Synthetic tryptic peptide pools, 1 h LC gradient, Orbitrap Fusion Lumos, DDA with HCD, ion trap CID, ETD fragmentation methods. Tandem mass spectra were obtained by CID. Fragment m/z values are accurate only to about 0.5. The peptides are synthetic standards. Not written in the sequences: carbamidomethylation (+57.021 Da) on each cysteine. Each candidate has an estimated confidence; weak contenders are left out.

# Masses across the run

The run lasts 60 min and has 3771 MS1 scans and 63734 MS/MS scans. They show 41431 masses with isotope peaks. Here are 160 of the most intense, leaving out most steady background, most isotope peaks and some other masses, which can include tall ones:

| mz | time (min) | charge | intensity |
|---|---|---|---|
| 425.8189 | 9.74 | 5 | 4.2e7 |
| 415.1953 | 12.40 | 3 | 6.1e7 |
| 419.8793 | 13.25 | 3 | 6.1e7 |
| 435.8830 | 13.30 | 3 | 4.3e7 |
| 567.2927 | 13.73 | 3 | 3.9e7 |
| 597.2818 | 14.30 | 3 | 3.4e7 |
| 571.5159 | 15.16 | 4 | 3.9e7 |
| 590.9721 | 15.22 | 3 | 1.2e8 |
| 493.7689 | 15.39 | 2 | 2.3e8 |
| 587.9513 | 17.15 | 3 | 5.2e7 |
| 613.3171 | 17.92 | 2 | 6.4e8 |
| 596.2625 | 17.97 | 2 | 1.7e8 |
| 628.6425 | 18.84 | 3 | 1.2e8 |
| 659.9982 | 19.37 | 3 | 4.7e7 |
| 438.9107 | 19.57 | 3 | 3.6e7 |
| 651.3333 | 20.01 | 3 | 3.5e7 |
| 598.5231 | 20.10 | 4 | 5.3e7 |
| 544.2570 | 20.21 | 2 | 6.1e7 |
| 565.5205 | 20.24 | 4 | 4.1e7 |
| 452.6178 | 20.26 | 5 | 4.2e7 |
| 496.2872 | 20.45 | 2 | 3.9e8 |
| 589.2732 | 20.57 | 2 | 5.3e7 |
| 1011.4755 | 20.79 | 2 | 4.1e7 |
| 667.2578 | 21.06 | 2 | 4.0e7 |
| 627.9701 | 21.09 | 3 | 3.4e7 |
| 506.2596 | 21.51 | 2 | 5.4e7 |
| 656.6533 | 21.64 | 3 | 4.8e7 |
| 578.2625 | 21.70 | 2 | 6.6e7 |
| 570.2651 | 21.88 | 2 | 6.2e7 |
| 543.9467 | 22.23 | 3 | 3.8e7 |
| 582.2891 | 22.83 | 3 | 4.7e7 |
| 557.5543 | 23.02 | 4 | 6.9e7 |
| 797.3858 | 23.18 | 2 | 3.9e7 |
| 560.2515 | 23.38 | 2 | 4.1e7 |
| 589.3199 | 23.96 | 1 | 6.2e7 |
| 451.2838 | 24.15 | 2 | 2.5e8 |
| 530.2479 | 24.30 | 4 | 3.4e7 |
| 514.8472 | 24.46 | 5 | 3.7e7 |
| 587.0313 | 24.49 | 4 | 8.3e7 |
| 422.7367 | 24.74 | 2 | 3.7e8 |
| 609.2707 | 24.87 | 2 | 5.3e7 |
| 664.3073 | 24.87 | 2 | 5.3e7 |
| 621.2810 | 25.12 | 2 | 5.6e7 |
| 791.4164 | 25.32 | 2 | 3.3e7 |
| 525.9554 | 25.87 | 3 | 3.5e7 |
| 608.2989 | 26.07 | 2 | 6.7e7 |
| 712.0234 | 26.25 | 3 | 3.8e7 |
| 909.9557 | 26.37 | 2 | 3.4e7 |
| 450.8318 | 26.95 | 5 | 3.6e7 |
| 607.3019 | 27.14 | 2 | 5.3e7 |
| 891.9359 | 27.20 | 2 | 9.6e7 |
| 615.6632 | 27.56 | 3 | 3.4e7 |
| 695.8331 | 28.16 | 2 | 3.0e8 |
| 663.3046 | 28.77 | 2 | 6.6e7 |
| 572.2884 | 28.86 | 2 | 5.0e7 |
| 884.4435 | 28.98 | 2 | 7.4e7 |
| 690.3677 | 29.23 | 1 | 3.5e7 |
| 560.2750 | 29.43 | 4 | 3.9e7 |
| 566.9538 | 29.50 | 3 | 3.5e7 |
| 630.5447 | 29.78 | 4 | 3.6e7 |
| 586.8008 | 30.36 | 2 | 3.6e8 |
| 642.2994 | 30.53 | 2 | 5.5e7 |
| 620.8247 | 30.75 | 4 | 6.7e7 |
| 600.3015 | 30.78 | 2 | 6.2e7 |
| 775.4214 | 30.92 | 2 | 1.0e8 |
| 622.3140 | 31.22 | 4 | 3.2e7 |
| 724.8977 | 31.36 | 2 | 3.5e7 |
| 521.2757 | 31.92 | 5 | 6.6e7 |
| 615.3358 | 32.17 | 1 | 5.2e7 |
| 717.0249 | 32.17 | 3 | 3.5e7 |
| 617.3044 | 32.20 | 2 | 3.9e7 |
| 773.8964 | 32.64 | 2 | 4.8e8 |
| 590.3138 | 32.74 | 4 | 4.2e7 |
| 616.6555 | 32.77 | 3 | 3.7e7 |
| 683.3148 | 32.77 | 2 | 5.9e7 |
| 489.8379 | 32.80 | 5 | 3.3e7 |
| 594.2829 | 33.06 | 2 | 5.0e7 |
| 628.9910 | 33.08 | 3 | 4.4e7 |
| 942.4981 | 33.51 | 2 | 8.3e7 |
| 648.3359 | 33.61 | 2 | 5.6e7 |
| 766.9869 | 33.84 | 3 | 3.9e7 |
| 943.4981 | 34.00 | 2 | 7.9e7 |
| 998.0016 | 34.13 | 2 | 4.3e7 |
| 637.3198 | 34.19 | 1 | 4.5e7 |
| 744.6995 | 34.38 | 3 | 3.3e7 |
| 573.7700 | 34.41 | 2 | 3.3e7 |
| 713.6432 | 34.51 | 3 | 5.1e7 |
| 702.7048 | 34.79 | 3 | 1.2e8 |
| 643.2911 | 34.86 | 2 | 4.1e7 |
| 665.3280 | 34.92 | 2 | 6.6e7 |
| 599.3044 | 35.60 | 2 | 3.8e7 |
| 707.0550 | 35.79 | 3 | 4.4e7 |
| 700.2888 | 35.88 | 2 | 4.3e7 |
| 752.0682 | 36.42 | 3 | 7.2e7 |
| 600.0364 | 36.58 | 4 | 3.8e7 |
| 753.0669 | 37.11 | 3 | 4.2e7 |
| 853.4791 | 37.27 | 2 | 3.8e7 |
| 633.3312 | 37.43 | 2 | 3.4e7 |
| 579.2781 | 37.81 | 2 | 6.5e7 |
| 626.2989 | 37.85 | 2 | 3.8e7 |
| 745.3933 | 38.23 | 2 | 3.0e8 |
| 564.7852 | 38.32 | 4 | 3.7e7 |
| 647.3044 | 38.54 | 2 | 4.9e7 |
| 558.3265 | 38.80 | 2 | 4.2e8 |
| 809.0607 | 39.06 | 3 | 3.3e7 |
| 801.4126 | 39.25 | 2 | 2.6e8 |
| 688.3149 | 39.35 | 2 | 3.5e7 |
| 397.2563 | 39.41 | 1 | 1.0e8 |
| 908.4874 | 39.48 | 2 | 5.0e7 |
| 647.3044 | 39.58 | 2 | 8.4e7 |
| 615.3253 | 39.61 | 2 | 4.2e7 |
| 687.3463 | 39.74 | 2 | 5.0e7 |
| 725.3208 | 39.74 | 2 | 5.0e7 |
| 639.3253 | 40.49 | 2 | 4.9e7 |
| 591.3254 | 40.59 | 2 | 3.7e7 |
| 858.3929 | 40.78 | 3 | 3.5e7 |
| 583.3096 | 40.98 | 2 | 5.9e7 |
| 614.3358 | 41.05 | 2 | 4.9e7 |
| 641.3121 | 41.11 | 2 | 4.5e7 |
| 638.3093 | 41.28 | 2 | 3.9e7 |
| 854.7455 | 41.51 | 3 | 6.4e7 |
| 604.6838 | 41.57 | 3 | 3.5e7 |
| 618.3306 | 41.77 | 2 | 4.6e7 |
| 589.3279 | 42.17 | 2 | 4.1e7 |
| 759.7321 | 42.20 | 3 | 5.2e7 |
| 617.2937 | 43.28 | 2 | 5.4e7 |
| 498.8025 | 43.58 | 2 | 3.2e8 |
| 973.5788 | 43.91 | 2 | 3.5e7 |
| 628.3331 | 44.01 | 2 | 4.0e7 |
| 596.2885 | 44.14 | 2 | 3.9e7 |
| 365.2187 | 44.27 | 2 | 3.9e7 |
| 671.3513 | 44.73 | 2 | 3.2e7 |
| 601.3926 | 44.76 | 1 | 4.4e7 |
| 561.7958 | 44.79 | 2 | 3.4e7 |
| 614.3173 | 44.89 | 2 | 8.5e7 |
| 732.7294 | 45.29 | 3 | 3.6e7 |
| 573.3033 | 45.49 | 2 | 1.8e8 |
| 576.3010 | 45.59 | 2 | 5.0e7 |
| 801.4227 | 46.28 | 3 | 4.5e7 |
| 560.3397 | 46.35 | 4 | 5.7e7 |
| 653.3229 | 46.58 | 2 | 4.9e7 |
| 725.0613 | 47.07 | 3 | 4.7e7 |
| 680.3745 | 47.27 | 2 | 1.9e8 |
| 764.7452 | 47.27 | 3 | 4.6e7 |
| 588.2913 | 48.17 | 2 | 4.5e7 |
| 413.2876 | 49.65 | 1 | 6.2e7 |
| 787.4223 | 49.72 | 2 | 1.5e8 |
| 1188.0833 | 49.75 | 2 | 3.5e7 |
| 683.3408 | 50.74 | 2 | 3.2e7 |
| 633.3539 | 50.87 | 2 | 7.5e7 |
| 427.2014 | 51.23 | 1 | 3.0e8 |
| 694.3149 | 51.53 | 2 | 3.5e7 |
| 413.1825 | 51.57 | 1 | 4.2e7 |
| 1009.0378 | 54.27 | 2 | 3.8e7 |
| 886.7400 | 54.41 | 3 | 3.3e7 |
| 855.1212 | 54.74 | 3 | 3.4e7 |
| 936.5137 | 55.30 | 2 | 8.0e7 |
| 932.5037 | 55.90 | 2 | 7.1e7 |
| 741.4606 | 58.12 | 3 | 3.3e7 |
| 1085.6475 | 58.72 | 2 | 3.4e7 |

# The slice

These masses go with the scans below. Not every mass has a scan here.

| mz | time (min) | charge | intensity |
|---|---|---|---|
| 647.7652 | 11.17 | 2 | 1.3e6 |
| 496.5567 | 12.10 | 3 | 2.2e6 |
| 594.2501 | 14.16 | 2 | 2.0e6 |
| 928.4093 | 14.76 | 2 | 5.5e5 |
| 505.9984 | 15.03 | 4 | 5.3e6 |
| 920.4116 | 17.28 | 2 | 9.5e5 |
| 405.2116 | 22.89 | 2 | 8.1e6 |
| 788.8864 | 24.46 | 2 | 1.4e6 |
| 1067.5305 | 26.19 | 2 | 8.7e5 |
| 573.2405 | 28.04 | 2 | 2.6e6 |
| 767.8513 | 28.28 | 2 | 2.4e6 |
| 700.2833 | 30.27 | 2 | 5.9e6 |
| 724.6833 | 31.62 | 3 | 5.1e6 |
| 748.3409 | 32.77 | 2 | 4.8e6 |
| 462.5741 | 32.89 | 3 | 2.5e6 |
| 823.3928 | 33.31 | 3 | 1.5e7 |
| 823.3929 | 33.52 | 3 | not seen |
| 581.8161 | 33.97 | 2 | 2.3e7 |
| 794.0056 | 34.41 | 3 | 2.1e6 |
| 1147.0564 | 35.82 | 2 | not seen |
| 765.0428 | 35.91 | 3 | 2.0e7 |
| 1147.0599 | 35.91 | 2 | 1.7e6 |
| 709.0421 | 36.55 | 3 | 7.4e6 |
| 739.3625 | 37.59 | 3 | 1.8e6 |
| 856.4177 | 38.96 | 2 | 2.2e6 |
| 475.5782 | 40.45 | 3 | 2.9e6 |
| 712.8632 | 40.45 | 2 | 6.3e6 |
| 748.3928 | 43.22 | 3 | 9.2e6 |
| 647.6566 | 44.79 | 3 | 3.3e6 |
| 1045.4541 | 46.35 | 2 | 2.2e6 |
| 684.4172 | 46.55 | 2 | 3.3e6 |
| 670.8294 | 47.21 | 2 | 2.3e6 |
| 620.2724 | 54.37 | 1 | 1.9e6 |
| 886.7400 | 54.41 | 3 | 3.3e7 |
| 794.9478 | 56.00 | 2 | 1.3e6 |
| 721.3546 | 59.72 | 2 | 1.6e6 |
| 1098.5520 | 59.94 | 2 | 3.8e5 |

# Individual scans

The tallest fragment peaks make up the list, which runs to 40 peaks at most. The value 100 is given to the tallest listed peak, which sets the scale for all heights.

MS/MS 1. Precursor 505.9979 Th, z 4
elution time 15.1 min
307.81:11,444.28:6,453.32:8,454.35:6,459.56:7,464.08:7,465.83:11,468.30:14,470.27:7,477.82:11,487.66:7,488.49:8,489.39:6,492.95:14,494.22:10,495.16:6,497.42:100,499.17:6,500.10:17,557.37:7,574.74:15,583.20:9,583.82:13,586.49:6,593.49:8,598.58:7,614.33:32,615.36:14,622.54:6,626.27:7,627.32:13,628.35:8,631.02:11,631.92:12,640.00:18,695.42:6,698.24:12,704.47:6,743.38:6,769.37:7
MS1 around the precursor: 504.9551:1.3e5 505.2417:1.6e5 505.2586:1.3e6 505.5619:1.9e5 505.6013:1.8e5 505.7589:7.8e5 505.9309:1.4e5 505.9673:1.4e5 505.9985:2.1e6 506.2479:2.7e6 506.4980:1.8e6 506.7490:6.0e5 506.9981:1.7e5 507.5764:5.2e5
Peak assignments:
- 557.37: y5
- 614.33: y6
- 307.81: y6(2+)
- 743.38: y7
- 598.58: y11(2+)
- 465.83: y13(3+)
- 627.32: b6
- 698.24: b7
- 477.82: b9(2+)
- 583.20: b11(2+)
- 640.00: b12(2+)
- 704.47: b13(2+)
- 453.32: y4-NH3
- 631.02: b12-H2O(2+)
- 615.36: y6 isotope
Best match: HSGSEEAQKPNLEGSVSHK
P(correct): 99%
Alternative assignments: none in contention

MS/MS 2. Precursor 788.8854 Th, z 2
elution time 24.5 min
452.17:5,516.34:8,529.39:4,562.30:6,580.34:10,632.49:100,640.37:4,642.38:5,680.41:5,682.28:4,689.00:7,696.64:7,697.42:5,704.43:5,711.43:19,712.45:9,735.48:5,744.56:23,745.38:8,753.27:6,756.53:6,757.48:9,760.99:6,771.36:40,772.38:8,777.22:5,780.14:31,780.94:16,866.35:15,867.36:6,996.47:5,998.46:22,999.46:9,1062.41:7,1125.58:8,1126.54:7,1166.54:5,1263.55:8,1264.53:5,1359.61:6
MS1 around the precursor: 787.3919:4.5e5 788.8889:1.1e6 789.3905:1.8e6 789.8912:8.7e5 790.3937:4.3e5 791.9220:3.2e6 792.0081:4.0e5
Peak assignments:
- 452.17: y4
- 682.28: y6
- 866.35: y8
- 640.37: y11(2+)
- 753.27: y13(2+)
- 711.43: b6
- 996.47: b9
- 1125.58: b10
- 1359.61: b12
- 744.56: b13(2+) or y13-H2O(2+)
- 780.14: p-H2O(2+)
- 712.45: b6 isotope
- 867.36: y8 isotope
- 1126.54: b10 isotope
Best match: ALLQERPSTESM(ox)QA
P(correct): 99%
Alternative assignments: none in contention

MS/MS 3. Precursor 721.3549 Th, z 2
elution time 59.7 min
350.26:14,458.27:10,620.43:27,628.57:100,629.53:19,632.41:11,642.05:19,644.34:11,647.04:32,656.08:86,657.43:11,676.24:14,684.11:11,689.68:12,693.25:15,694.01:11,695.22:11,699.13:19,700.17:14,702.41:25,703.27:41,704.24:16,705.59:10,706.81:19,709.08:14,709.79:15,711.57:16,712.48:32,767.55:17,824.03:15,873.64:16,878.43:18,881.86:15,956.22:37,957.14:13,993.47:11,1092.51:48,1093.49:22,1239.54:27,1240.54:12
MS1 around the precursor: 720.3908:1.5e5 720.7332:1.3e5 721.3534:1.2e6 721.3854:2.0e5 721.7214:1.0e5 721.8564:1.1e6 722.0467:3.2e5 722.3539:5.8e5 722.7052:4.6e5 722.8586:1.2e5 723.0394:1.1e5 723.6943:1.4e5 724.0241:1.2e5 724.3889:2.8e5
Peak assignments:
- 350.26: y3
- 711.57: y6
- 458.27: b4
- 644.34: b5
- 878.43: b7
- 993.47: b8
- 1092.51: b9
- 1239.54: b10
- 620.43: b10(2+)
- 656.08: b11(2+)
- 712.48: p-H2O(2+)
- 1093.49: b9 isotope
- 1240.54: b10 isotope
Best match: DVDKWSFDVFAL
P(correct): 99%
Alternative assignments: none in contention

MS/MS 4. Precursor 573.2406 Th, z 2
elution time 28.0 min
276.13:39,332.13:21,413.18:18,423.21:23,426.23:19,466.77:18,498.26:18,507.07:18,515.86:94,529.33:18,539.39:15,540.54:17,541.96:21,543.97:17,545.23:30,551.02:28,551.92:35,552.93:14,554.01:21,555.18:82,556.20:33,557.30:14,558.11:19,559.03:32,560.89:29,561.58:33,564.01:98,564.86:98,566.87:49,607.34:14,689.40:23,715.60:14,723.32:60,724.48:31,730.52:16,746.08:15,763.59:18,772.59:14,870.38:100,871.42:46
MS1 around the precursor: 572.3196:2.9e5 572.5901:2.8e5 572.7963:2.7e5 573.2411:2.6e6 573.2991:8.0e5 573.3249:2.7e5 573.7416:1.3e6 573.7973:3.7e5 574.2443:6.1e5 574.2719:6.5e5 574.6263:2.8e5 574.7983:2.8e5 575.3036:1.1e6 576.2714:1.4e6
Peak assignments:
- 413.18: y3
- 723.32: y5
- 870.38: y6
- 515.86: y7(2+)
- 423.21: b3
- 276.13: y2 or b2
- 564.01: p-H2O(2+)
- 724.48: y5 isotope
- 871.42: y6 isotope
Best match: DCFFYHEK
P(correct): 99%
Alternative assignments: none in contention

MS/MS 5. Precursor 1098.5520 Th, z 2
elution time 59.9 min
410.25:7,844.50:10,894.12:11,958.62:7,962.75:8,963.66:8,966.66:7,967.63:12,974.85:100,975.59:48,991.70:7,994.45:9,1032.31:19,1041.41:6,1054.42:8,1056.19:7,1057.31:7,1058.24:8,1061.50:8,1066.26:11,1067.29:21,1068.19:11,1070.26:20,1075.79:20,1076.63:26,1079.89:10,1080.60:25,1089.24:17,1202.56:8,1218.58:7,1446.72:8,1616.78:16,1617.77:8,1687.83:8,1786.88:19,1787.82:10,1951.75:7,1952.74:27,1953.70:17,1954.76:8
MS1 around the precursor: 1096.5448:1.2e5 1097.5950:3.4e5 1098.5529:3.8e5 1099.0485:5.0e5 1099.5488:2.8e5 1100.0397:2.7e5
Peak assignments:
- 410.25: y3
- 994.45: y9
- 1218.58: y11
- 991.70: y18(2+)
- 1202.56: b11
- 1446.72: b13
- 1616.78: b15
- 1687.83: b16
- 844.50: b16(2+)
- 1786.88: b17
- 894.12: b17(2+)
- 967.63: b18(2+)
- 1032.31: b19(2+)
- 958.62: b18-H2O(2+)
- 1089.24: p-H2O(2+)
- 1617.77: b15 isotope
- 1787.82: b17 isotope
Best match: TLISSTDFLSHPFGIAVFED
P(correct): 90%
Alternative assignments: none in contention

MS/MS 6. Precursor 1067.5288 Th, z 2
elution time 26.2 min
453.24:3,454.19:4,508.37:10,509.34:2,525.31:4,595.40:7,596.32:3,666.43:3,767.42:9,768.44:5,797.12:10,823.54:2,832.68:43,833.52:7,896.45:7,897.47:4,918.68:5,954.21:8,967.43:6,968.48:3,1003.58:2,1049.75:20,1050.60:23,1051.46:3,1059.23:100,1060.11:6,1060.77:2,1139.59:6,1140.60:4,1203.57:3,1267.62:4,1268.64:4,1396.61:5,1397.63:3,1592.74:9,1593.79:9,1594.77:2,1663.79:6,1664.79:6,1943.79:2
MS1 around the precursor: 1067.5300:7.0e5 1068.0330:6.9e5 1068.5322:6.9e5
Peak assignments:
- 508.37: y4
- 595.40: y5
- 666.43: y6
- 767.42: y7
- 896.45: y8
- 1267.62: y12
- 1396.61: y13
- 1592.74: y15
- 797.12: y15(2+)
- 1663.79: y16
- 832.68: y16(2+)
- 918.68: y18(2+)
- 954.21: y19(2+)
- 1003.58: y20(2+)
- 1050.60: y10-H2O
- 823.54: y16-H2O(2+)
- 453.24: b5-H2O
- 454.19: b5-NH3
- 525.31: b6-NH3
- 509.34: y4 isotope
- 596.32: y5 isotope
- 768.44: y7 isotope
- 897.47: y8 isotope
- 1397.63: y13 isotope
- 1593.79: y15 isotope
- 1664.79: y16 isotope
Best match: QVAGDAPVEQATAETASPVHR
P(correct): 99%
Alternative assignments: none in contention

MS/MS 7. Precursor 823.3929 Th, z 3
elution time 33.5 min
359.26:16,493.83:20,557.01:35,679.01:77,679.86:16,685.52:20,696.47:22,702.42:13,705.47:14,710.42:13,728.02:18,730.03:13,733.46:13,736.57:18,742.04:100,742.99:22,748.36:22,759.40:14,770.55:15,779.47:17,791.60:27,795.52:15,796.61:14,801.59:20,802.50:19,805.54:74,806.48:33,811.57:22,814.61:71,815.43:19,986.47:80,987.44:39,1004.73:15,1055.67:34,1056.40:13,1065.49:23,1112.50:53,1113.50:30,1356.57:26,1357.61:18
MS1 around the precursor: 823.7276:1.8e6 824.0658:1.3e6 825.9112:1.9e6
Peak assignments:
- 359.26: y3
- 986.47: y9
- 493.83: y9(2+)
- 1356.57: y12
- 679.01: y12(2+)
- 1112.50: b10
- 557.01: b10(2+)
- 685.52: b12(2+)
- 742.04: b13(2+)
- 1055.67: b19(2+)
- 987.44: y9 isotope
- 1113.50: b10 isotope
- 1357.61: y12 isotope
Best match: SPDSCRPQALPCLPSTQDVPSR
P(correct): 90%
Alternative assignments: none in contention

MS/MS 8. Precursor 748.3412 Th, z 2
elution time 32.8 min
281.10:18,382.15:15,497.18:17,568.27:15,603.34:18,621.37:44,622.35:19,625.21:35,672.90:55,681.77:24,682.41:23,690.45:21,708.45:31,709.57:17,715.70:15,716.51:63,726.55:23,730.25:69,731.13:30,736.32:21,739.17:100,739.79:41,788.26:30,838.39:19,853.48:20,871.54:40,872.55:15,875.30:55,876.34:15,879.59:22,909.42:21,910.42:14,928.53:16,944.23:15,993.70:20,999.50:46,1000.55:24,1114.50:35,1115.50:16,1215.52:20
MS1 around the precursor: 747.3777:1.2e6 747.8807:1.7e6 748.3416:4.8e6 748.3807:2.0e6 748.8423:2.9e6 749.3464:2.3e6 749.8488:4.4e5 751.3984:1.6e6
Peak assignments:
- 281.10: y2
- 382.15: y3
- 497.18: y4
- 568.27: y5
- 625.21: y6
- 788.26: y7
- 875.30: y8
- 621.37: b6
- 708.45: b7
- 871.54: b8
- 928.53: b9
- 999.50: b10
- 1114.50: b11
- 1215.52: b12
- 681.77: b13(2+)
- 603.34: b6-H2O
- 690.45: b7-H2O
- 853.48: b8-H2O
- 739.17: p-H2O(2+)
- 622.35: b6 isotope
- 709.57: b7 isotope
- 872.55: b8 isotope
- 876.34: y8 isotope
- 1000.55: b10 isotope
- 1115.50: b11 isotope
Best match: LHLGTVSYGADTM(ox)D
P(correct): 99%
Alternative assignments: none in contention

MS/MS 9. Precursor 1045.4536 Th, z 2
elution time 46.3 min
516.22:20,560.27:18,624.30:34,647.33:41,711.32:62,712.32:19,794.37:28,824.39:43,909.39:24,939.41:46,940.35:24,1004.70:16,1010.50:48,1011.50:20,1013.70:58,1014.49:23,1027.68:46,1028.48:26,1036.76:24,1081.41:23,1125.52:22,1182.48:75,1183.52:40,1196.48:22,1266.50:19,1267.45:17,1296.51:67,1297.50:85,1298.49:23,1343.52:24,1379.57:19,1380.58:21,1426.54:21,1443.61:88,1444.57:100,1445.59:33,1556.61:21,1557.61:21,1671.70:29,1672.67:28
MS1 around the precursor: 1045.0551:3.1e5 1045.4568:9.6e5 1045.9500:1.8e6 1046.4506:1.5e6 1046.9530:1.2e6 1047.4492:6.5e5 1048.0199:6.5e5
Peak assignments:
- 624.30: y6
- 711.32: y7
- 824.39: y8
- 939.41: y9
- 1010.50: y10
- 1125.52: y11
- 1182.48: y12
- 1296.51: y13
- 1443.61: y14
- 1556.61: y15
- 1671.70: y16
- 647.33: b6
- 794.37: b7
- 1266.50: b12
- 1379.57: b13
- 1426.54: y14-NH3
- 516.22: b5-H2O
- 1036.76: p-H2O(2+)
- 712.32: y7 isotope
- 940.35: y9 isotope
- 1011.50: y10 isotope
- 1183.52: y12 isotope
- 1267.45: b12 isotope
- 1380.58: b13 isotope
- 1444.57: y14 isotope
- 1557.61: y15 isotope
- 1672.67: y16 isotope
Best match: MGMVDIFNGDADLSGM(ox)TGSR
P(correct): 99%
Alternative assignments: none in contention

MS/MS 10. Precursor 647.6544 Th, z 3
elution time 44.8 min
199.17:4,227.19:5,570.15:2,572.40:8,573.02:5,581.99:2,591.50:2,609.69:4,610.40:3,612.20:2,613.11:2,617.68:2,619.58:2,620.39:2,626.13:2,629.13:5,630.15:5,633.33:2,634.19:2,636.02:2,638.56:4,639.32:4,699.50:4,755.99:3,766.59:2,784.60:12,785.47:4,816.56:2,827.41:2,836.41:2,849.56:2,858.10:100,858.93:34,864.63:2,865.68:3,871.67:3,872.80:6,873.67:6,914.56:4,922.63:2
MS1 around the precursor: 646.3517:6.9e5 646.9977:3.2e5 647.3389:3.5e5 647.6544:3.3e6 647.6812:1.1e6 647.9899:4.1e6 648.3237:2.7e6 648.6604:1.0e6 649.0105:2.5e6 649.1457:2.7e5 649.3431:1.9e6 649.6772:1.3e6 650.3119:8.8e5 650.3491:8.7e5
Peak assignments:
- 699.50: y12(2+)
- 784.60: y14(2+)
- 858.10: y15(2+)
- 914.56: y16(2+)
- 227.19: b2
- 199.17: a2
Best match: IIFGLNDGYYGAPFEHK
P(correct): 90%
Alternative assignments: none in contention

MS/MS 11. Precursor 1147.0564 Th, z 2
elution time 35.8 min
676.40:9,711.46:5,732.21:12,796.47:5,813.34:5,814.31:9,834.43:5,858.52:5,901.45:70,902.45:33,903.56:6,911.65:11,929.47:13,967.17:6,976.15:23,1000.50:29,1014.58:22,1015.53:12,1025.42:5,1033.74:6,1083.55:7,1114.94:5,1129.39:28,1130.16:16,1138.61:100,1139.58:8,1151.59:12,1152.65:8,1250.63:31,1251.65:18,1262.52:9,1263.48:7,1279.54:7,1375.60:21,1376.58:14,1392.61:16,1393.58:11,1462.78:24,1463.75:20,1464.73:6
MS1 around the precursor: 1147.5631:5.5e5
Peak assignments:
- 676.40: y6
- 901.45: y8
- 1014.58: y9
- 1151.59: y10
- 1250.63: y11
- 1462.78: y13
- 732.21: y13(2+)
- 796.47: y14(2+)
- 911.65: y16(2+)
- 976.15: y17(2+)
- 1033.74: y18(2+)
- 1279.54: b11
- 1392.61: b12
- 813.34: b7-H2O
- 814.31: b7-NH3
- 1025.42: b9-H2O
- 1262.52: b11-NH3
- 1375.60: b12-NH3
- 902.45: y8 isotope
- 1015.53: y9 isotope
- 1152.65: y10 isotope
- 1251.65: y11 isotope
- 1263.48: b11-NH3 isotope
- 1376.58: b12-NH3 isotope
- 1393.58: b12 isotope
- 1463.75: y13 isotope
Best match: QVDETEEPDVHLPQPYAVAR
P(correct): 99%
Alternative assignments: none in contention

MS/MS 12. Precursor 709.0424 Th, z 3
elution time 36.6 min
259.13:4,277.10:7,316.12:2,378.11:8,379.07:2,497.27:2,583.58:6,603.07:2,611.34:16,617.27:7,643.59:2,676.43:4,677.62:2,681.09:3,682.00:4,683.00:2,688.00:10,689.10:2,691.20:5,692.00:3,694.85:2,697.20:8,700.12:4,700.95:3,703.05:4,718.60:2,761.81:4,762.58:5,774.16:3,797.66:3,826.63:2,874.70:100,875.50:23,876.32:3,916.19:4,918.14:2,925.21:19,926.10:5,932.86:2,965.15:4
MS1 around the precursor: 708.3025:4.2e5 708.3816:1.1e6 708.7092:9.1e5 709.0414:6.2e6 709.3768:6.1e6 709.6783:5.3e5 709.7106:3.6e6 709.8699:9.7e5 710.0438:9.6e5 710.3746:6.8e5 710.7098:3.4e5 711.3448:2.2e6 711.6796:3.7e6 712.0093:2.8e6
Peak assignments:
- 797.66: y16(2+)
- 874.70: y18(2+)
- 925.21: y19(2+)
- 277.10: b2
- 378.11: b3
- 611.34: y19-H2O(3+)
- 259.13: b2-H2O
- 379.07: b3 isotope
Best match: M(ox)ETPGASASSLLLPAASRPPR
P(correct): 90%
Alternative assignments: none in contention

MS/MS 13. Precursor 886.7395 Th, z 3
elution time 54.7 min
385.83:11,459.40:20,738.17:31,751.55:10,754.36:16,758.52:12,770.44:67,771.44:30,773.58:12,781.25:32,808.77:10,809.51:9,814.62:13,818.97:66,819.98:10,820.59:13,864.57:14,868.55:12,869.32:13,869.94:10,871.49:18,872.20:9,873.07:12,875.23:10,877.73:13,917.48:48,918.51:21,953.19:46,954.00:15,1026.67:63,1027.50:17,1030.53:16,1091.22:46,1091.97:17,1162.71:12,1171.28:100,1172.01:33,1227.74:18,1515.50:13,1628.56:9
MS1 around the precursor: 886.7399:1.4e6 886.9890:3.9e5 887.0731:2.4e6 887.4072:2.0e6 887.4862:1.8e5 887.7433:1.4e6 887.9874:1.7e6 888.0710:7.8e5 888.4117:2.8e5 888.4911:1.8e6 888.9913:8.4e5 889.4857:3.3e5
Peak assignments:
- 770.44: y6
- 385.83: y6(2+)
- 917.48: y7
- 459.40: y7(2+)
- 1030.53: y8
- 808.77: y13(2+)
- 873.07: y14(2+)
- 953.19: y15(2+)
- 1026.67: y16(2+)
- 1091.22: y17(2+)
- 1171.28: y18(2+)
- 781.25: y18(3+)
- 1227.74: y19(2+)
- 818.97: y19(3+)
- 754.36: b6
- 1515.50: b12
- 758.52: b12(2+)
- 1628.56: b13
- 814.62: b13(2+)
- 871.49: b14(2+)
- 771.44: y6 isotope
- 918.51: y7 isotope
Best match: GFICEFCQNEDDIIFPFELHK
P(correct): 99%
Alternative assignments: none in contention

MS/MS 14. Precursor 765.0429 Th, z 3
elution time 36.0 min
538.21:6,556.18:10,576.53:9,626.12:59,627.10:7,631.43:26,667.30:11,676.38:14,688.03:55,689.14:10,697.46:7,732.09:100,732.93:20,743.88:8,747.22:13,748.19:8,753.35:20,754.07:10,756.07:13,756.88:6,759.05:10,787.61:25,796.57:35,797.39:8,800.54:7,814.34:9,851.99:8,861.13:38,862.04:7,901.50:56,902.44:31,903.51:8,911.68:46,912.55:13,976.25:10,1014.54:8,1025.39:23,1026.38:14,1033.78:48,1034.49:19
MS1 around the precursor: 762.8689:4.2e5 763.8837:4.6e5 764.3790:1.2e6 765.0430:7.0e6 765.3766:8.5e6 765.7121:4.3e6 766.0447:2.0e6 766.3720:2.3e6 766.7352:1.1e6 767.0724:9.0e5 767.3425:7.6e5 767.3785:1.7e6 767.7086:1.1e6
The same neutral mass as scan 11, at another charge and at about the same time. The peaks in common include scan 11's y6, y8, y9, y13(2+), y14(2+), y16(2+), y17(2+) and y18(2+).
Peak assignments:
- 676.38: y6
- 901.50: y8
- 1014.54: y9
- 576.53: y10(2+)
- 626.12: y11(2+)
- 732.09: y13(2+)
- 796.57: y14(2+)
- 861.13: y15(2+)
- 911.68: y16(2+)
- 976.25: y17(2+)
- 1033.78: y18(2+)
- 851.99: y15-H2O(2+)
- 556.18: b5-NH3
- 814.34: b7-NH3
- 1025.39: b9-H2O
- 631.43: b11-H2O(2+)
- 688.03: b12-H2O(2+)
- 800.54: b14-H2O(2+)
- 759.05: p-H2O(3+)
- 902.44: y8 isotope
- 1026.38: b9-H2O isotope
Best match: QVDETEEPDVHLPQPYAVAR
P(correct): 99%
Alternative assignments: none in contention

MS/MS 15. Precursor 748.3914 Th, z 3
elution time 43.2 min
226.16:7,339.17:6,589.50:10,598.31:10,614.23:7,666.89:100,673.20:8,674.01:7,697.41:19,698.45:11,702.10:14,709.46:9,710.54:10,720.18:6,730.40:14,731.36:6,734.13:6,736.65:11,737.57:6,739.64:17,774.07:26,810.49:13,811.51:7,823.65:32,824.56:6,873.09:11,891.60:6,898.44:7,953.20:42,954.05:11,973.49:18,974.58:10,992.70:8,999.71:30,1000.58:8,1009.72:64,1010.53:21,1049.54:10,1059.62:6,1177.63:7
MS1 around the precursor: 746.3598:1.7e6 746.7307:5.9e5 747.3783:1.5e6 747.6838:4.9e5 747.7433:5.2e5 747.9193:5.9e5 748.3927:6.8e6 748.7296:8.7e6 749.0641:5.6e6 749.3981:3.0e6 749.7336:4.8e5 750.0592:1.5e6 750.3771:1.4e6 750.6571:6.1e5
Peak assignments:
- 709.46: y6
- 810.49: y7
- 973.49: y8
- 1177.63: y10
- 589.50: y10(2+)
- 702.10: y13(2+)
- 774.07: y15(2+)
- 823.65: y16(2+)
- 873.09: y17(2+)
- 953.20: y18(2+)
- 1009.72: y19(2+)
- 226.16: b2
- 339.17: b3
- 598.31: b5
- 697.41: b6
- 898.44: b9
- 992.70: b19(2+)
- 698.45: b6 isotope
- 811.51: y7 isotope
- 974.58: y8 isotope
Best match: PQICVVGSGPAGFYTAQHLLK
P(correct): 99%
Alternative assignments: none in contention

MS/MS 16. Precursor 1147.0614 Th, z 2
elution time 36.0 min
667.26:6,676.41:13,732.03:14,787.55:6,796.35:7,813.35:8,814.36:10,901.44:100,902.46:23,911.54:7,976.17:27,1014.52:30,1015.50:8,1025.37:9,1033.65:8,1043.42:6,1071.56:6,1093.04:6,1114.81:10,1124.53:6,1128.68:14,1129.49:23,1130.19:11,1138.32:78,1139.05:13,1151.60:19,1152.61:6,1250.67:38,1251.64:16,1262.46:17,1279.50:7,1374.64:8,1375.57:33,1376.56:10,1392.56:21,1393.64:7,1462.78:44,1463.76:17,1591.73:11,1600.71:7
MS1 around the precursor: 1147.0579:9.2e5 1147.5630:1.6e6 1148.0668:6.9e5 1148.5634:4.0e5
Same neutral mass as scan 14, in a different charge state and at about the same time. Recurring here: scan 14's y6, y8, y9, y13(2+), y14(2+), y16(2+), y17(2+) and y18(2+).
Peak assignments:
- 676.41: y6
- 901.44: y8
- 1014.52: y9
- 1151.60: y10
- 1250.67: y11
- 1462.78: y13
- 732.03: y13(2+)
- 1591.73: y14
- 796.35: y14(2+)
- 911.54: y16(2+)
- 976.17: y17(2+)
- 1033.65: y18(2+)
- 1043.42: b9
- 1279.50: b11
- 1392.56: b12
- 813.35: b7-H2O
- 814.36: b7-NH3
- 1025.37: b9-H2O
- 1124.53: b10-H2O
- 1262.46: b11-NH3
- 1374.64: b12-H2O
- 1375.57: b12-NH3
- 1600.71: b14-NH3
- 1138.32: p-H2O(2+)
- 902.46: y8 isotope
- 1152.61: y10 isotope
- 1251.64: y11 isotope
- 1376.56: b12-NH3 isotope
- 1393.64: b12 isotope
- 1463.76: y13 isotope
Best match: QVDETEEPDVHLPQPYAVAR
P(correct): 99%
Alternative assignments: none in contention

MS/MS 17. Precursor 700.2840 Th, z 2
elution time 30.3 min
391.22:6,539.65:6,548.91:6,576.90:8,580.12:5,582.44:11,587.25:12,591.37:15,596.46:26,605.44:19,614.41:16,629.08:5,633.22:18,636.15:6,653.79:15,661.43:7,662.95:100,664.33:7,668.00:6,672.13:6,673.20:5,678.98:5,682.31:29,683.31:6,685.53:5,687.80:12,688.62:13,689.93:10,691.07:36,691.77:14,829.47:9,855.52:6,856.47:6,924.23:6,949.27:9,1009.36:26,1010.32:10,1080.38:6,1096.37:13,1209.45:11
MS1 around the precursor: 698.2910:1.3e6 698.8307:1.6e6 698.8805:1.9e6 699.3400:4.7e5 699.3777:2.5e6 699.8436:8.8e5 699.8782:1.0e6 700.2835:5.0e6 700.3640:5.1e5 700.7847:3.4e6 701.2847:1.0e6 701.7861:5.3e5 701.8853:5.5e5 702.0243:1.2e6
Peak assignments:
- 391.22: y4
- 1080.38: y10
- 614.41: y11(2+)
- 1009.36: b9
- 1096.37: b10
- 1209.45: b11
- 662.95: b12(2+)
- 605.44: b11(2+) or y11-H2O(2+)
- 691.07: p-H2O(2+)
- 1010.32: b9 isotope
Best match: ATFGCHDGYSLDG
P(correct): 99%
Alternative assignments: none in contention

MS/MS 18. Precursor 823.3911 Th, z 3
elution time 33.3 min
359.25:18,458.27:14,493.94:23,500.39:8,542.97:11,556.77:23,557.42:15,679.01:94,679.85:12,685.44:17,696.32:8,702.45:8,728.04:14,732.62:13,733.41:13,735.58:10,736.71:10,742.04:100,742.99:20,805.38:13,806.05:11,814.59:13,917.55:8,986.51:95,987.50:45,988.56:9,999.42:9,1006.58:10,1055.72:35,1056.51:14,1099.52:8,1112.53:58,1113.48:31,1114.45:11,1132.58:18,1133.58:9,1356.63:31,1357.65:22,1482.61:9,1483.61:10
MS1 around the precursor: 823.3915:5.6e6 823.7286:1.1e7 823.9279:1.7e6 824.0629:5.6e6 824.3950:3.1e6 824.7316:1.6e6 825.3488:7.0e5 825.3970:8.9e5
The same precursor as scan 7 and at about the same time. Shared peaks include that scan's b12(2+), b13(2+), b19(2+), y3, y9, y9(2+), y12 and y12(2+).
Peak assignments:
- 359.25: y3
- 458.27: y4
- 986.51: y9
- 493.94: y9(2+)
- 1099.52: y10
- 1356.63: y12
- 679.01: y12(2+)
- 735.58: y13(2+)
- 999.42: b9
- 500.39: b9(2+)
- 1112.53: b10
- 556.77: b10(2+)
- 685.44: b12(2+)
- 1482.61: b13
- 742.04: b13(2+)
- 1055.72: b19(2+)
- 987.50: y9 isotope
- 1113.48: b10 isotope
- 1357.65: y12 isotope
- 1483.61: b13 isotope
Best match: SPDSCRPQALPCLPSTQDVPSR
P(correct): 90%
Alternative assignments: none in contention

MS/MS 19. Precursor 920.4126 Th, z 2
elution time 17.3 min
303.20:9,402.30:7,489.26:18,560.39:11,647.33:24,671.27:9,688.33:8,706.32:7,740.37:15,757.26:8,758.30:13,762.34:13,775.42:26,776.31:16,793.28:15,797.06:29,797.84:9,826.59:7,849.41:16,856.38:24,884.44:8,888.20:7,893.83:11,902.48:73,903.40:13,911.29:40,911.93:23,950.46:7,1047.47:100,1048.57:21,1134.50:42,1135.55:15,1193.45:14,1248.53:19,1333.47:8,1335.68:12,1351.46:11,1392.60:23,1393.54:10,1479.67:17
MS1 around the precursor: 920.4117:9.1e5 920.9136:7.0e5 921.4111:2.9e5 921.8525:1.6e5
Peak assignments:
- 303.20: y2
- 402.30: y3
- 489.26: y4
- 560.39: y5
- 647.33: y6
- 762.34: y7
- 849.41: y8
- 950.46: y9
- 1047.47: y10
- 1134.50: y11
- 1248.53: y12
- 1335.68: y13
- 1392.60: y14
- 1479.67: y15
- 740.37: y15(2+)
- 826.59: y17(2+)
- 706.32: b8
- 793.28: b9
- 1193.45: b13
- 1351.46: b15
- 688.33: b8-H2O
- 1333.47: b15-H2O
- 911.29: p-H2O(2+)
- 1048.57: y10 isotope
- 1135.55: y11 isotope
- 1393.54: y14 isotope
Best match: MGTASGSNSPTSDSASVQR
P(correct): 99%
Alternative assignments: none in contention

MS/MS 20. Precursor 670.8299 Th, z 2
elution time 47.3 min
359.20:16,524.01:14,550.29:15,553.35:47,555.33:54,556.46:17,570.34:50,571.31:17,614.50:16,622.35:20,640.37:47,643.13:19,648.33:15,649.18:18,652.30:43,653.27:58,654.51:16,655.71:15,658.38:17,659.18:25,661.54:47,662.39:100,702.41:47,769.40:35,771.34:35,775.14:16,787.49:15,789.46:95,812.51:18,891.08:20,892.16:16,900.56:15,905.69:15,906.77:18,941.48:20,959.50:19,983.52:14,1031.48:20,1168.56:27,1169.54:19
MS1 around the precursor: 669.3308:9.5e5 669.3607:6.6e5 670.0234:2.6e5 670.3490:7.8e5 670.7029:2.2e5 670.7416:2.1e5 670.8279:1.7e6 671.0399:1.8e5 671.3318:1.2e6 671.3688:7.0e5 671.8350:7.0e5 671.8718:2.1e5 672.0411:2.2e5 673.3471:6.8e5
Peak assignments:
- 570.34: y5
- 812.51: y7
- 941.48: y8
- 1169.54: y10
- 658.38: b6
- 771.34: b7
- 1031.48: b9
- 1168.56: b10
- 661.54: p-H2O(2+)
- 571.31: y5 isotope
Best match: NGDLEEIFLHPG
P(correct): 99%
Alternative assignments: none in contention

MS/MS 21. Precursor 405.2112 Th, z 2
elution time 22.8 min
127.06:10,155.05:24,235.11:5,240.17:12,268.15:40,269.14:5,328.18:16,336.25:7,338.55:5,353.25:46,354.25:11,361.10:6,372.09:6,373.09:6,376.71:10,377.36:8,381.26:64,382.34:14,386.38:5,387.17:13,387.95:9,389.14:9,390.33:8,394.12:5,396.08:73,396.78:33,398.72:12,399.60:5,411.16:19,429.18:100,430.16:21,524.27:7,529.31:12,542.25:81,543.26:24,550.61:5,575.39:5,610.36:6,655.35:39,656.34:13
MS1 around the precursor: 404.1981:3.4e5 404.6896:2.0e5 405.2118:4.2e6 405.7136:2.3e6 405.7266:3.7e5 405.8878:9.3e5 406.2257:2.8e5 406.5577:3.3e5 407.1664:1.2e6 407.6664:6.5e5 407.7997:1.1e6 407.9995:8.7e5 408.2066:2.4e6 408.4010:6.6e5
Peak assignments:
- 235.11: y2
- 372.09: y3
- 429.18: y4
- 542.25: y5
- 655.35: y6
- 328.18: y6(2+)
- 376.71: y7(2+)
- 155.05: b2
- 268.15: b3
- 381.26: b4
- 575.39: b6
- 411.16: y4-H2O
- 524.27: y5-H2O
- 127.06: a2
- 240.17: a3
- 396.08: p-H2O(2+)
- 382.34: b4 isotope
- 430.16: y4 isotope
- 543.26: y5 isotope
- 656.34: y6 isotope
Best match: GPLLGHTD
P(correct): 99%
Alternative assignments: none in contention

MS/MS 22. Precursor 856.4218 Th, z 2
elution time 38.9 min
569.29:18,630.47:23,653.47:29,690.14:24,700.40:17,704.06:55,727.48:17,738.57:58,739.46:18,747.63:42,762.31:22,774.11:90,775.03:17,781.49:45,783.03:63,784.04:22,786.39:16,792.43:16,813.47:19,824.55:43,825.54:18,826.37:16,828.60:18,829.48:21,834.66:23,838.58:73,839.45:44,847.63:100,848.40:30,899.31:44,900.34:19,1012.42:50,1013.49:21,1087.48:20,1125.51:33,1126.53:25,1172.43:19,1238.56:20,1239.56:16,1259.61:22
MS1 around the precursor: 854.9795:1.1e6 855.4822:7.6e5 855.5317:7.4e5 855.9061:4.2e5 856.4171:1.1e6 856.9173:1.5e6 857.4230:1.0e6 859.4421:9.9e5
Peak assignments:
- 762.31: y7
- 899.31: y8
- 1012.42: y9
- 1125.51: y10
- 1238.56: y11
- 700.40: b7
- 813.47: b8
- 1087.48: b10
- 1259.61: b12
- 630.47: b12(2+)
- 704.06: b13(2+)
- 747.63: b14(2+)
- 783.03: b15(2+)
- 569.29: b6-H2O
- 847.63: p-H2O(2+)
- 900.34: y8 isotope
- 1013.49: y9 isotope
- 1126.53: y10 isotope
- 1239.56: y11 isotope
Best match: SGDTLLLLHHGDFSAE
P(correct): 99%
Alternative assignments: none in contention

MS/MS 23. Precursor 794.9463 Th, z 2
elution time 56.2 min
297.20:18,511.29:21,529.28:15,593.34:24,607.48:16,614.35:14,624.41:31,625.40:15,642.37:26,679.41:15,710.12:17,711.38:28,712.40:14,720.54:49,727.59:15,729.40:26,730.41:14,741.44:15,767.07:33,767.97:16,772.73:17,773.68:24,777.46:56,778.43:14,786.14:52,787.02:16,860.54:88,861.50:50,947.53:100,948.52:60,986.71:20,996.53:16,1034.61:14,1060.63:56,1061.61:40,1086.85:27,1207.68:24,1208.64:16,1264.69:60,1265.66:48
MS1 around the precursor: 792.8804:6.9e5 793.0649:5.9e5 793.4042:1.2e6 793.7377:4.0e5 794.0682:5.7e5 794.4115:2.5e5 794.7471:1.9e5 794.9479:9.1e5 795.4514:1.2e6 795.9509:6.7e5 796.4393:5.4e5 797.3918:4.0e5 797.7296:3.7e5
Peak assignments:
- 593.34: y5
- 860.54: y8
- 947.53: y9
- 1060.63: y10
- 1207.68: y11
- 1264.69: y12
- 529.28: b6
- 642.37: b7
- 729.40: b8
- 996.53: b11
- 511.29: b6-H2O
- 624.41: b7-H2O
- 711.38: b8-H2O
- 297.20: a4
- 614.35: a7
- 786.14: p-H2O(2+)
- 625.40: b7-H2O isotope
- 712.40: b8-H2O isotope
- 730.41: b8 isotope
- 861.50: y8 isotope
- 948.52: y9 isotope
- 1061.61: y10 isotope
- 1208.64: y11 isotope
- 1265.66: y12 isotope
Best match: GPGIGFLSPAVGTLFR
P(correct): 90%
Alternative assignments: none in contention

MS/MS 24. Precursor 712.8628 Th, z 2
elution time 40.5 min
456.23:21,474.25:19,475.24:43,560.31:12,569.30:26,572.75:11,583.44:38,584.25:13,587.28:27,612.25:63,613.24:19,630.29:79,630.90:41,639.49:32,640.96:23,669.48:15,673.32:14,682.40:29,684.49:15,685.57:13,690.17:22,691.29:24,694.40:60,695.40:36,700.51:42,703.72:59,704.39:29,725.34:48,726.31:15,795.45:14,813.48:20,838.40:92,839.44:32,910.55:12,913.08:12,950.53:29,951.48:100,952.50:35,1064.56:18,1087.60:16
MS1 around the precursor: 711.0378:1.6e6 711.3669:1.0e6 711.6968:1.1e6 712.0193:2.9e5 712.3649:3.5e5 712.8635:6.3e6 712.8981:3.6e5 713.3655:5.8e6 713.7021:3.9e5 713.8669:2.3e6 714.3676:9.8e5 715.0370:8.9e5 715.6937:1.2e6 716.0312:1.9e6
Relative to scan 22, the neutral mass is about 287.12 Da lighter. The peaks in common include that scan's b7, b8, b10 and b12(2+). Moved by the same mass: scan 22's y7 to 475.24 (y4 here), y8 to 612.25 (y5 here), y9 to 725.34 (y6 here), y10 to 838.40 (y7 here), y11 to 951.48 (y8 here).
Peak assignments:
- 475.24: y4
- 612.25: y5
- 725.34: y6
- 838.40: y7
- 951.48: y8
- 1064.56: y9
- 583.44: y10(2+)
- 640.96: y11(2+)
- 669.48: y12(2+)
- 474.25: b5
- 587.28: b6
- 700.51: b7
- 813.48: b8
- 950.53: b9
- 1087.60: b10
- 630.29: b12(2+)
- 456.23: b5-H2O
- 569.30: b6-H2O
- 682.40: b7-H2O
- 795.45: b8-H2O
- 703.72: p-H2O(2+)
- 613.24: y5 isotope
- 726.31: y6 isotope
- 839.44: y7 isotope
- 952.50: y8 isotope
Best match: SGDTLLLLHHGDF
P(correct): 99%
Alternative assignments: none in contention

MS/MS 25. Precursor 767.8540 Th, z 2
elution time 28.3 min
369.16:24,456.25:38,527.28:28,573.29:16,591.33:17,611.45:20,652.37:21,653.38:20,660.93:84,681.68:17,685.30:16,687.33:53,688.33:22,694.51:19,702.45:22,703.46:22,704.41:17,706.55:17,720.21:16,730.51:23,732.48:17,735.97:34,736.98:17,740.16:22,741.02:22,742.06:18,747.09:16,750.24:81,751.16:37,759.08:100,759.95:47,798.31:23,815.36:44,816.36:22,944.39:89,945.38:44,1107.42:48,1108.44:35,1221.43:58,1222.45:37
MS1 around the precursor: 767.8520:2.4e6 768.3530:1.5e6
Peak assignments:
- 369.16: y4
- 456.25: y5
- 527.28: y6
- 687.33: y7
- 815.36: y8
- 944.39: y9
- 1107.42: y10
- 1221.43: y11
- 611.45: y11(2+)
- 660.93: y12(2+)
- 591.33: b5
- 720.21: b6
- 730.51: b13(2+)
- 798.31: y8-NH3
- 573.29: b5-H2O
- 703.46: b6-NH3
- 702.45: b6-H2O or y13-H2O(2+)
- 759.08: p-H2O(2+)
- 688.33: y7 isotope
- 816.36: y8 isotope
- 945.38: y9 isotope
- 1108.44: y10 isotope
- 1222.45: y11 isotope
Best match: LTVNYEQCASGVHG
P(correct): 99%
Alternative assignments: none in contention

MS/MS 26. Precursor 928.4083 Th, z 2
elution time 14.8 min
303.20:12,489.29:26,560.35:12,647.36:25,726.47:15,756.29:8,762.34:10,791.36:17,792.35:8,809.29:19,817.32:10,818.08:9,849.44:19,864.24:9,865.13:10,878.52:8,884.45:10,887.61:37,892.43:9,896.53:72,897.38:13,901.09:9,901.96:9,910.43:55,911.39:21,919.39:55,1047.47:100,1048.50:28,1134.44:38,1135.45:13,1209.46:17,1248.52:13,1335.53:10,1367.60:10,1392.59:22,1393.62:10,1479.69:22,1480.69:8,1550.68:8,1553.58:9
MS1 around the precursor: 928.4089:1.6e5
Against scan 19, this peptide measures about 15.99 Da heavier. Recurring here: scan 19's y7, y8, y10, y11, y12, y13, y14 and y15. Moved by the same mass: scan 19's b9 to 809.29, b13 to 1209.46, b15 to 1367.60.
Peak assignments:
- 303.20: y2
- 489.29: y4
- 560.35: y5
- 647.36: y6
- 762.34: y7
- 849.44: y8
- 1047.47: y10
- 1134.44: y11
- 1248.52: y12
- 1335.53: y13
- 1392.59: y14
- 1479.69: y15
- 1550.68: y16
- 809.29: b9
- 1209.46: b13
- 1367.60: b15
- 1553.58: b17
- 791.36: b9-H2O
- 919.39: p-H2O(2+)
- 1048.50: y10 isotope
- 1135.45: y11 isotope
- 1393.62: y14 isotope
- 1480.69: y15 isotope
Best match: M(ox)GTASGSNSPTSDSASVQR
P(correct): 99%
Alternative assignments: none in contention

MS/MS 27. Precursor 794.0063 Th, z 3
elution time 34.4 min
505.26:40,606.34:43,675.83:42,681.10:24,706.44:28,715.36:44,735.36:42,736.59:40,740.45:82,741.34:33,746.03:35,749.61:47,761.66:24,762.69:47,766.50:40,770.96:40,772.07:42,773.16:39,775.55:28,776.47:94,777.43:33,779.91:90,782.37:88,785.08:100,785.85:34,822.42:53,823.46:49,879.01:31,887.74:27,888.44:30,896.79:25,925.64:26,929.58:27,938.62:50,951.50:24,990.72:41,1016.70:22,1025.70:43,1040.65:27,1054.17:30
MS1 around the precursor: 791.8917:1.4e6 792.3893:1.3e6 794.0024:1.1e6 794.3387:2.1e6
Peak assignments:
- 505.26: y4
- 606.34: y5
- 735.36: y6
- 822.42: y7
- 951.50: y8
- 925.64: y16(2+)
- 1025.70: y18(2+)
- 715.36: b13(2+)
- 779.91: b14(2+)
- 887.74: b16(2+)
- 938.62: b17(2+)
- 1016.70: y18-H2O(2+)
- 706.44: b13-H2O(2+)
- 929.58: b17-H2O(2+)
Best match: GSWAETGHPDDEFESETPNFK
P(correct): 90%
Alternative assignments: none in contention

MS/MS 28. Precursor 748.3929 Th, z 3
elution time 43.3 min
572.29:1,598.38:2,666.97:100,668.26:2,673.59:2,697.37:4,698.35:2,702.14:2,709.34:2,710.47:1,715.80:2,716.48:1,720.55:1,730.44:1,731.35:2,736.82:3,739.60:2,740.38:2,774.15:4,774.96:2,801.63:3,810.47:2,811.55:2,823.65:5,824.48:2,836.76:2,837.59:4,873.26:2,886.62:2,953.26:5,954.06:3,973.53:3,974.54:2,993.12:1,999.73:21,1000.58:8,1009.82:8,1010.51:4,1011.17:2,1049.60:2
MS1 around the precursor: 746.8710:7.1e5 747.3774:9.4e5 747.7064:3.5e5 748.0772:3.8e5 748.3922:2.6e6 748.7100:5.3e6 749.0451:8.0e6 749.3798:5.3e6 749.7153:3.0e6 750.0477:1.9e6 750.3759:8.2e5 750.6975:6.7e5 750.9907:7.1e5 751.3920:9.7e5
Same precursor as scan 15 and at about the same time. Shared peaks include scan 15's b6, y8, y15(2+), y17(2+), y18(2+) and y19(2+).
Peak assignments:
- 973.53: y8
- 774.15: y15(2+)
- 873.26: y17(2+)
- 953.26: y18(2+)
- 1009.82: y19(2+)
- 697.37: b6
- 698.35: b6 isotope
Best match: PQICVVGSGPAGFYTAQHLLK
P(correct): 99%
Alternative assignments: none in contention

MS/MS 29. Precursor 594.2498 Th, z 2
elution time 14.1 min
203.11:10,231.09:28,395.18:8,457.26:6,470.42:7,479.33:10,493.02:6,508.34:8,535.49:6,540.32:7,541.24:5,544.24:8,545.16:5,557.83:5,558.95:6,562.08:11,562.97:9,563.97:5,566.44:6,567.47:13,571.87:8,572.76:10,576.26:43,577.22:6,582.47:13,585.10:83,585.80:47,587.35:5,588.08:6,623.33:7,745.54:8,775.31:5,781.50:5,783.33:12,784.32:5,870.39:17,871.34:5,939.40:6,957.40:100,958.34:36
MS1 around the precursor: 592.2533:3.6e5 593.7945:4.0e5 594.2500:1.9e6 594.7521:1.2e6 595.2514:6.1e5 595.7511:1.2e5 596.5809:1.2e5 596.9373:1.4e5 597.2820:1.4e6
Peak assignments:
- 395.18: y3
- 508.34: y4
- 623.33: y5
- 783.33: y6
- 870.39: y7
- 957.40: y8
- 479.33: y8(2+)
- 231.09: b2
- 939.40: y8-H2O
- 775.31: b7-H2O
- 203.11: a2
- 585.10: p-H2O(2+)
- 784.32: y6 isotope
- 871.34: y7 isotope
- 958.34: y8 isotope
Best match: TESSCDLM(ox)TK
P(correct): 99%
Alternative assignments: none in contention

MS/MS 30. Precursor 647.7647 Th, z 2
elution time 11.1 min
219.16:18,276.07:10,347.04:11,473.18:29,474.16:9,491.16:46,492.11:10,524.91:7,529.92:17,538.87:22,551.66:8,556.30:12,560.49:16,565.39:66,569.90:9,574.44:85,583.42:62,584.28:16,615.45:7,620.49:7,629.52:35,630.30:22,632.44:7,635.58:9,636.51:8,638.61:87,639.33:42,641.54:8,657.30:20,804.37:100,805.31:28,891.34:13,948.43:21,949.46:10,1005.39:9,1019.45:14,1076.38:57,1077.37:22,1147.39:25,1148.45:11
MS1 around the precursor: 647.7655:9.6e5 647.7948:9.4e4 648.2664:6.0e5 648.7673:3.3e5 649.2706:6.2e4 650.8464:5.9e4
Peak assignments:
- 219.16: y2
- 804.37: y8
- 891.34: y9
- 948.43: y10
- 1019.45: y11
- 276.07: b2
- 347.04: b3
- 491.16: b5
- 1005.39: b10
- 1076.38: b11
- 538.87: b11(2+)
- 1147.39: b12
- 574.44: b12(2+)
- 473.18: b5-H2O
- 657.30: b7-H2O
- 638.61: p-H2O(2+)
- 805.31: y8 isotope
- 949.46: y10 isotope
- 1077.37: b11 isotope
- 1148.45: b12 isotope
Best match: CDAGSPSKDSAAE
P(correct): 99%
Alternative assignments: none in contention

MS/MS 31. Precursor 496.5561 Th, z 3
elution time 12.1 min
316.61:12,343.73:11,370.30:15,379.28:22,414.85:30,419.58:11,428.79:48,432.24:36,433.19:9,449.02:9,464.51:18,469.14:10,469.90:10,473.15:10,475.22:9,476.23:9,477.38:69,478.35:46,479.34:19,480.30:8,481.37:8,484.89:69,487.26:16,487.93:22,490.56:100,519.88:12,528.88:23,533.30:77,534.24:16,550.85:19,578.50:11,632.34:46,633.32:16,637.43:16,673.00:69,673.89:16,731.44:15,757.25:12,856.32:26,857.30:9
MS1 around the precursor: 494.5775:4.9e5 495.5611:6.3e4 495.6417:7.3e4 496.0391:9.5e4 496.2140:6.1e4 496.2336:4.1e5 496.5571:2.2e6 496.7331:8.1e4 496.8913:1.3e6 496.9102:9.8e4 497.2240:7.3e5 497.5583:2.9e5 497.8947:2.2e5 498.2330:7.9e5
Peak assignments:
- 432.24: y4
- 533.30: y5
- 632.34: y6
- 731.44: y7
- 578.50: y11(2+)
- 343.73: b6(2+)
- 757.25: b7
- 379.28: b7(2+)
- 856.32: b8
- 428.79: b8(2+)
- 528.88: b10(2+)
- 370.30: b7-H2O(2+)
- 519.88: b10-H2O(2+)
- 490.56: p-H2O(3+)
- 433.19: y4 isotope
- 534.24: y5 isotope
- 633.32: y6 isotope
- 857.30: b8 isotope
Best match: CGDEHSAVVTGNNK
P(correct): 90%
Alternative assignments: none in contention

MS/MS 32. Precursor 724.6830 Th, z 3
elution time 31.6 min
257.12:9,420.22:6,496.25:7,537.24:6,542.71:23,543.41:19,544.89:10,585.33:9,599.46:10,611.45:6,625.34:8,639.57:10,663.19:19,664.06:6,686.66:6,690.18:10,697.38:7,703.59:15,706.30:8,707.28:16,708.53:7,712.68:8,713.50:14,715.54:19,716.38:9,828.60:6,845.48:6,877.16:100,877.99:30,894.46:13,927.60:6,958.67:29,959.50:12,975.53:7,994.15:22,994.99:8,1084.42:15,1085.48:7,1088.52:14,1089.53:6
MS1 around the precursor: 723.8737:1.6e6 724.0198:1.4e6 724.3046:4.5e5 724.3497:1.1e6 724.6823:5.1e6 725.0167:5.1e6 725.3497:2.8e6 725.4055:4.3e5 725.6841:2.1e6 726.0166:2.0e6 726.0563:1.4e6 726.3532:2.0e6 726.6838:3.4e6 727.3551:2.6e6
Peak assignments:
- 496.25: y4
- 611.45: y5
- 1084.42: y10
- 542.71: y10(2+)
- 599.46: y11(2+)
- 703.59: y13(2+)
- 828.60: y15(2+)
- 877.16: y16(2+)
- 958.67: y17(2+)
- 639.57: y17(3+)
- 994.15: y18(2+)
- 686.66: y19(3+)
- 257.12: b3
- 420.22: b4
- 975.53: b9
- 1088.52: b10
- 544.89: b10(2+)
- 663.19: y18(3+) or b13-H2O(2+)
- 1085.48: y10 isotope
- 1089.53: b10 isotope
Best match: NAAYPHLAHLPSAM(ox)ADSSFR
P(correct): 90%
Alternative assignments: none in contention

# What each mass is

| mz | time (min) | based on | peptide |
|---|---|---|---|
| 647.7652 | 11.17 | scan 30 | CDAGSPSKDSAAE |
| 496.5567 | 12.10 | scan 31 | CGDEHSAVVTGNNK |
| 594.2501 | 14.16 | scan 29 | TESSCDLM(ox)TK |
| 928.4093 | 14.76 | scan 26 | M(ox)GTASGSNSPTSDSASVQR |
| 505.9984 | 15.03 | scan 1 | HSGSEEAQKPNLEGSVSHK |
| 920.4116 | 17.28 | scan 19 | MGTASGSNSPTSDSASVQR |
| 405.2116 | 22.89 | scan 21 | GPLLGHTD |
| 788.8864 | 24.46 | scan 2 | ALLQERPSTESM(ox)QA |
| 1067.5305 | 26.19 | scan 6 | QVAGDAPVEQATAETASPVHR |
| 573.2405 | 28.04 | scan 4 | DCFFYHEK |
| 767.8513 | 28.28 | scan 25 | LTVNYEQCASGVHG |
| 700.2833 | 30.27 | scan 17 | ATFGCHDGYSLDG |
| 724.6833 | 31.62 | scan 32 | NAAYPHLAHLPSAM(ox)ADSSFR |
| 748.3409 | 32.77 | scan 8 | LHLGTVSYGADTM(ox)D |
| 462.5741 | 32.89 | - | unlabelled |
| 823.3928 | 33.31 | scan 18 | SPDSCRPQALPCLPSTQDVPSR |
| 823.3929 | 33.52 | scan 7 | SPDSCRPQALPCLPSTQDVPSR |
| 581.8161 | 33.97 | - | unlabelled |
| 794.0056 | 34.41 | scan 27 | GSWAETGHPDDEFESETPNFK |
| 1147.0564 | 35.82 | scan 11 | QVDETEEPDVHLPQPYAVAR |
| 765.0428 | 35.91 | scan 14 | QVDETEEPDVHLPQPYAVAR |
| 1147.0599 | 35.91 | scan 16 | QVDETEEPDVHLPQPYAVAR |
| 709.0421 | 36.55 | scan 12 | M(ox)ETPGASASSLLLPAASRPPR |
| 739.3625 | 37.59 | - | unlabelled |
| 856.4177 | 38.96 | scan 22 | SGDTLLLLHHGDFSAE |
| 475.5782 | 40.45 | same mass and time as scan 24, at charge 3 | SGDTLLLLHHGDF |
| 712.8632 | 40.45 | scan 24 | SGDTLLLLHHGDF |
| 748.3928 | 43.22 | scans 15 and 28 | PQICVVGSGPAGFYTAQHLLK |
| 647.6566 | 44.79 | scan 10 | IIFGLNDGYYGAPFEHK |
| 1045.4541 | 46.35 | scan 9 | MGMVDIFNGDADLSGM(ox)TGSR |
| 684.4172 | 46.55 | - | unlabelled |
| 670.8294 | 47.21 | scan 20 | NGDLEEIFLHPG |
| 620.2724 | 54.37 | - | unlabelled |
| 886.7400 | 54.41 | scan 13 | GFICEFCQNEDDIIFPFELHK |
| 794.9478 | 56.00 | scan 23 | GPGIGFLSPAVGTLFR |
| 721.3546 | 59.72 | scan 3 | DVDKWSFDVFAL |
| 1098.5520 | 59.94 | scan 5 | TLISSTDFLSHPFGIAVFED |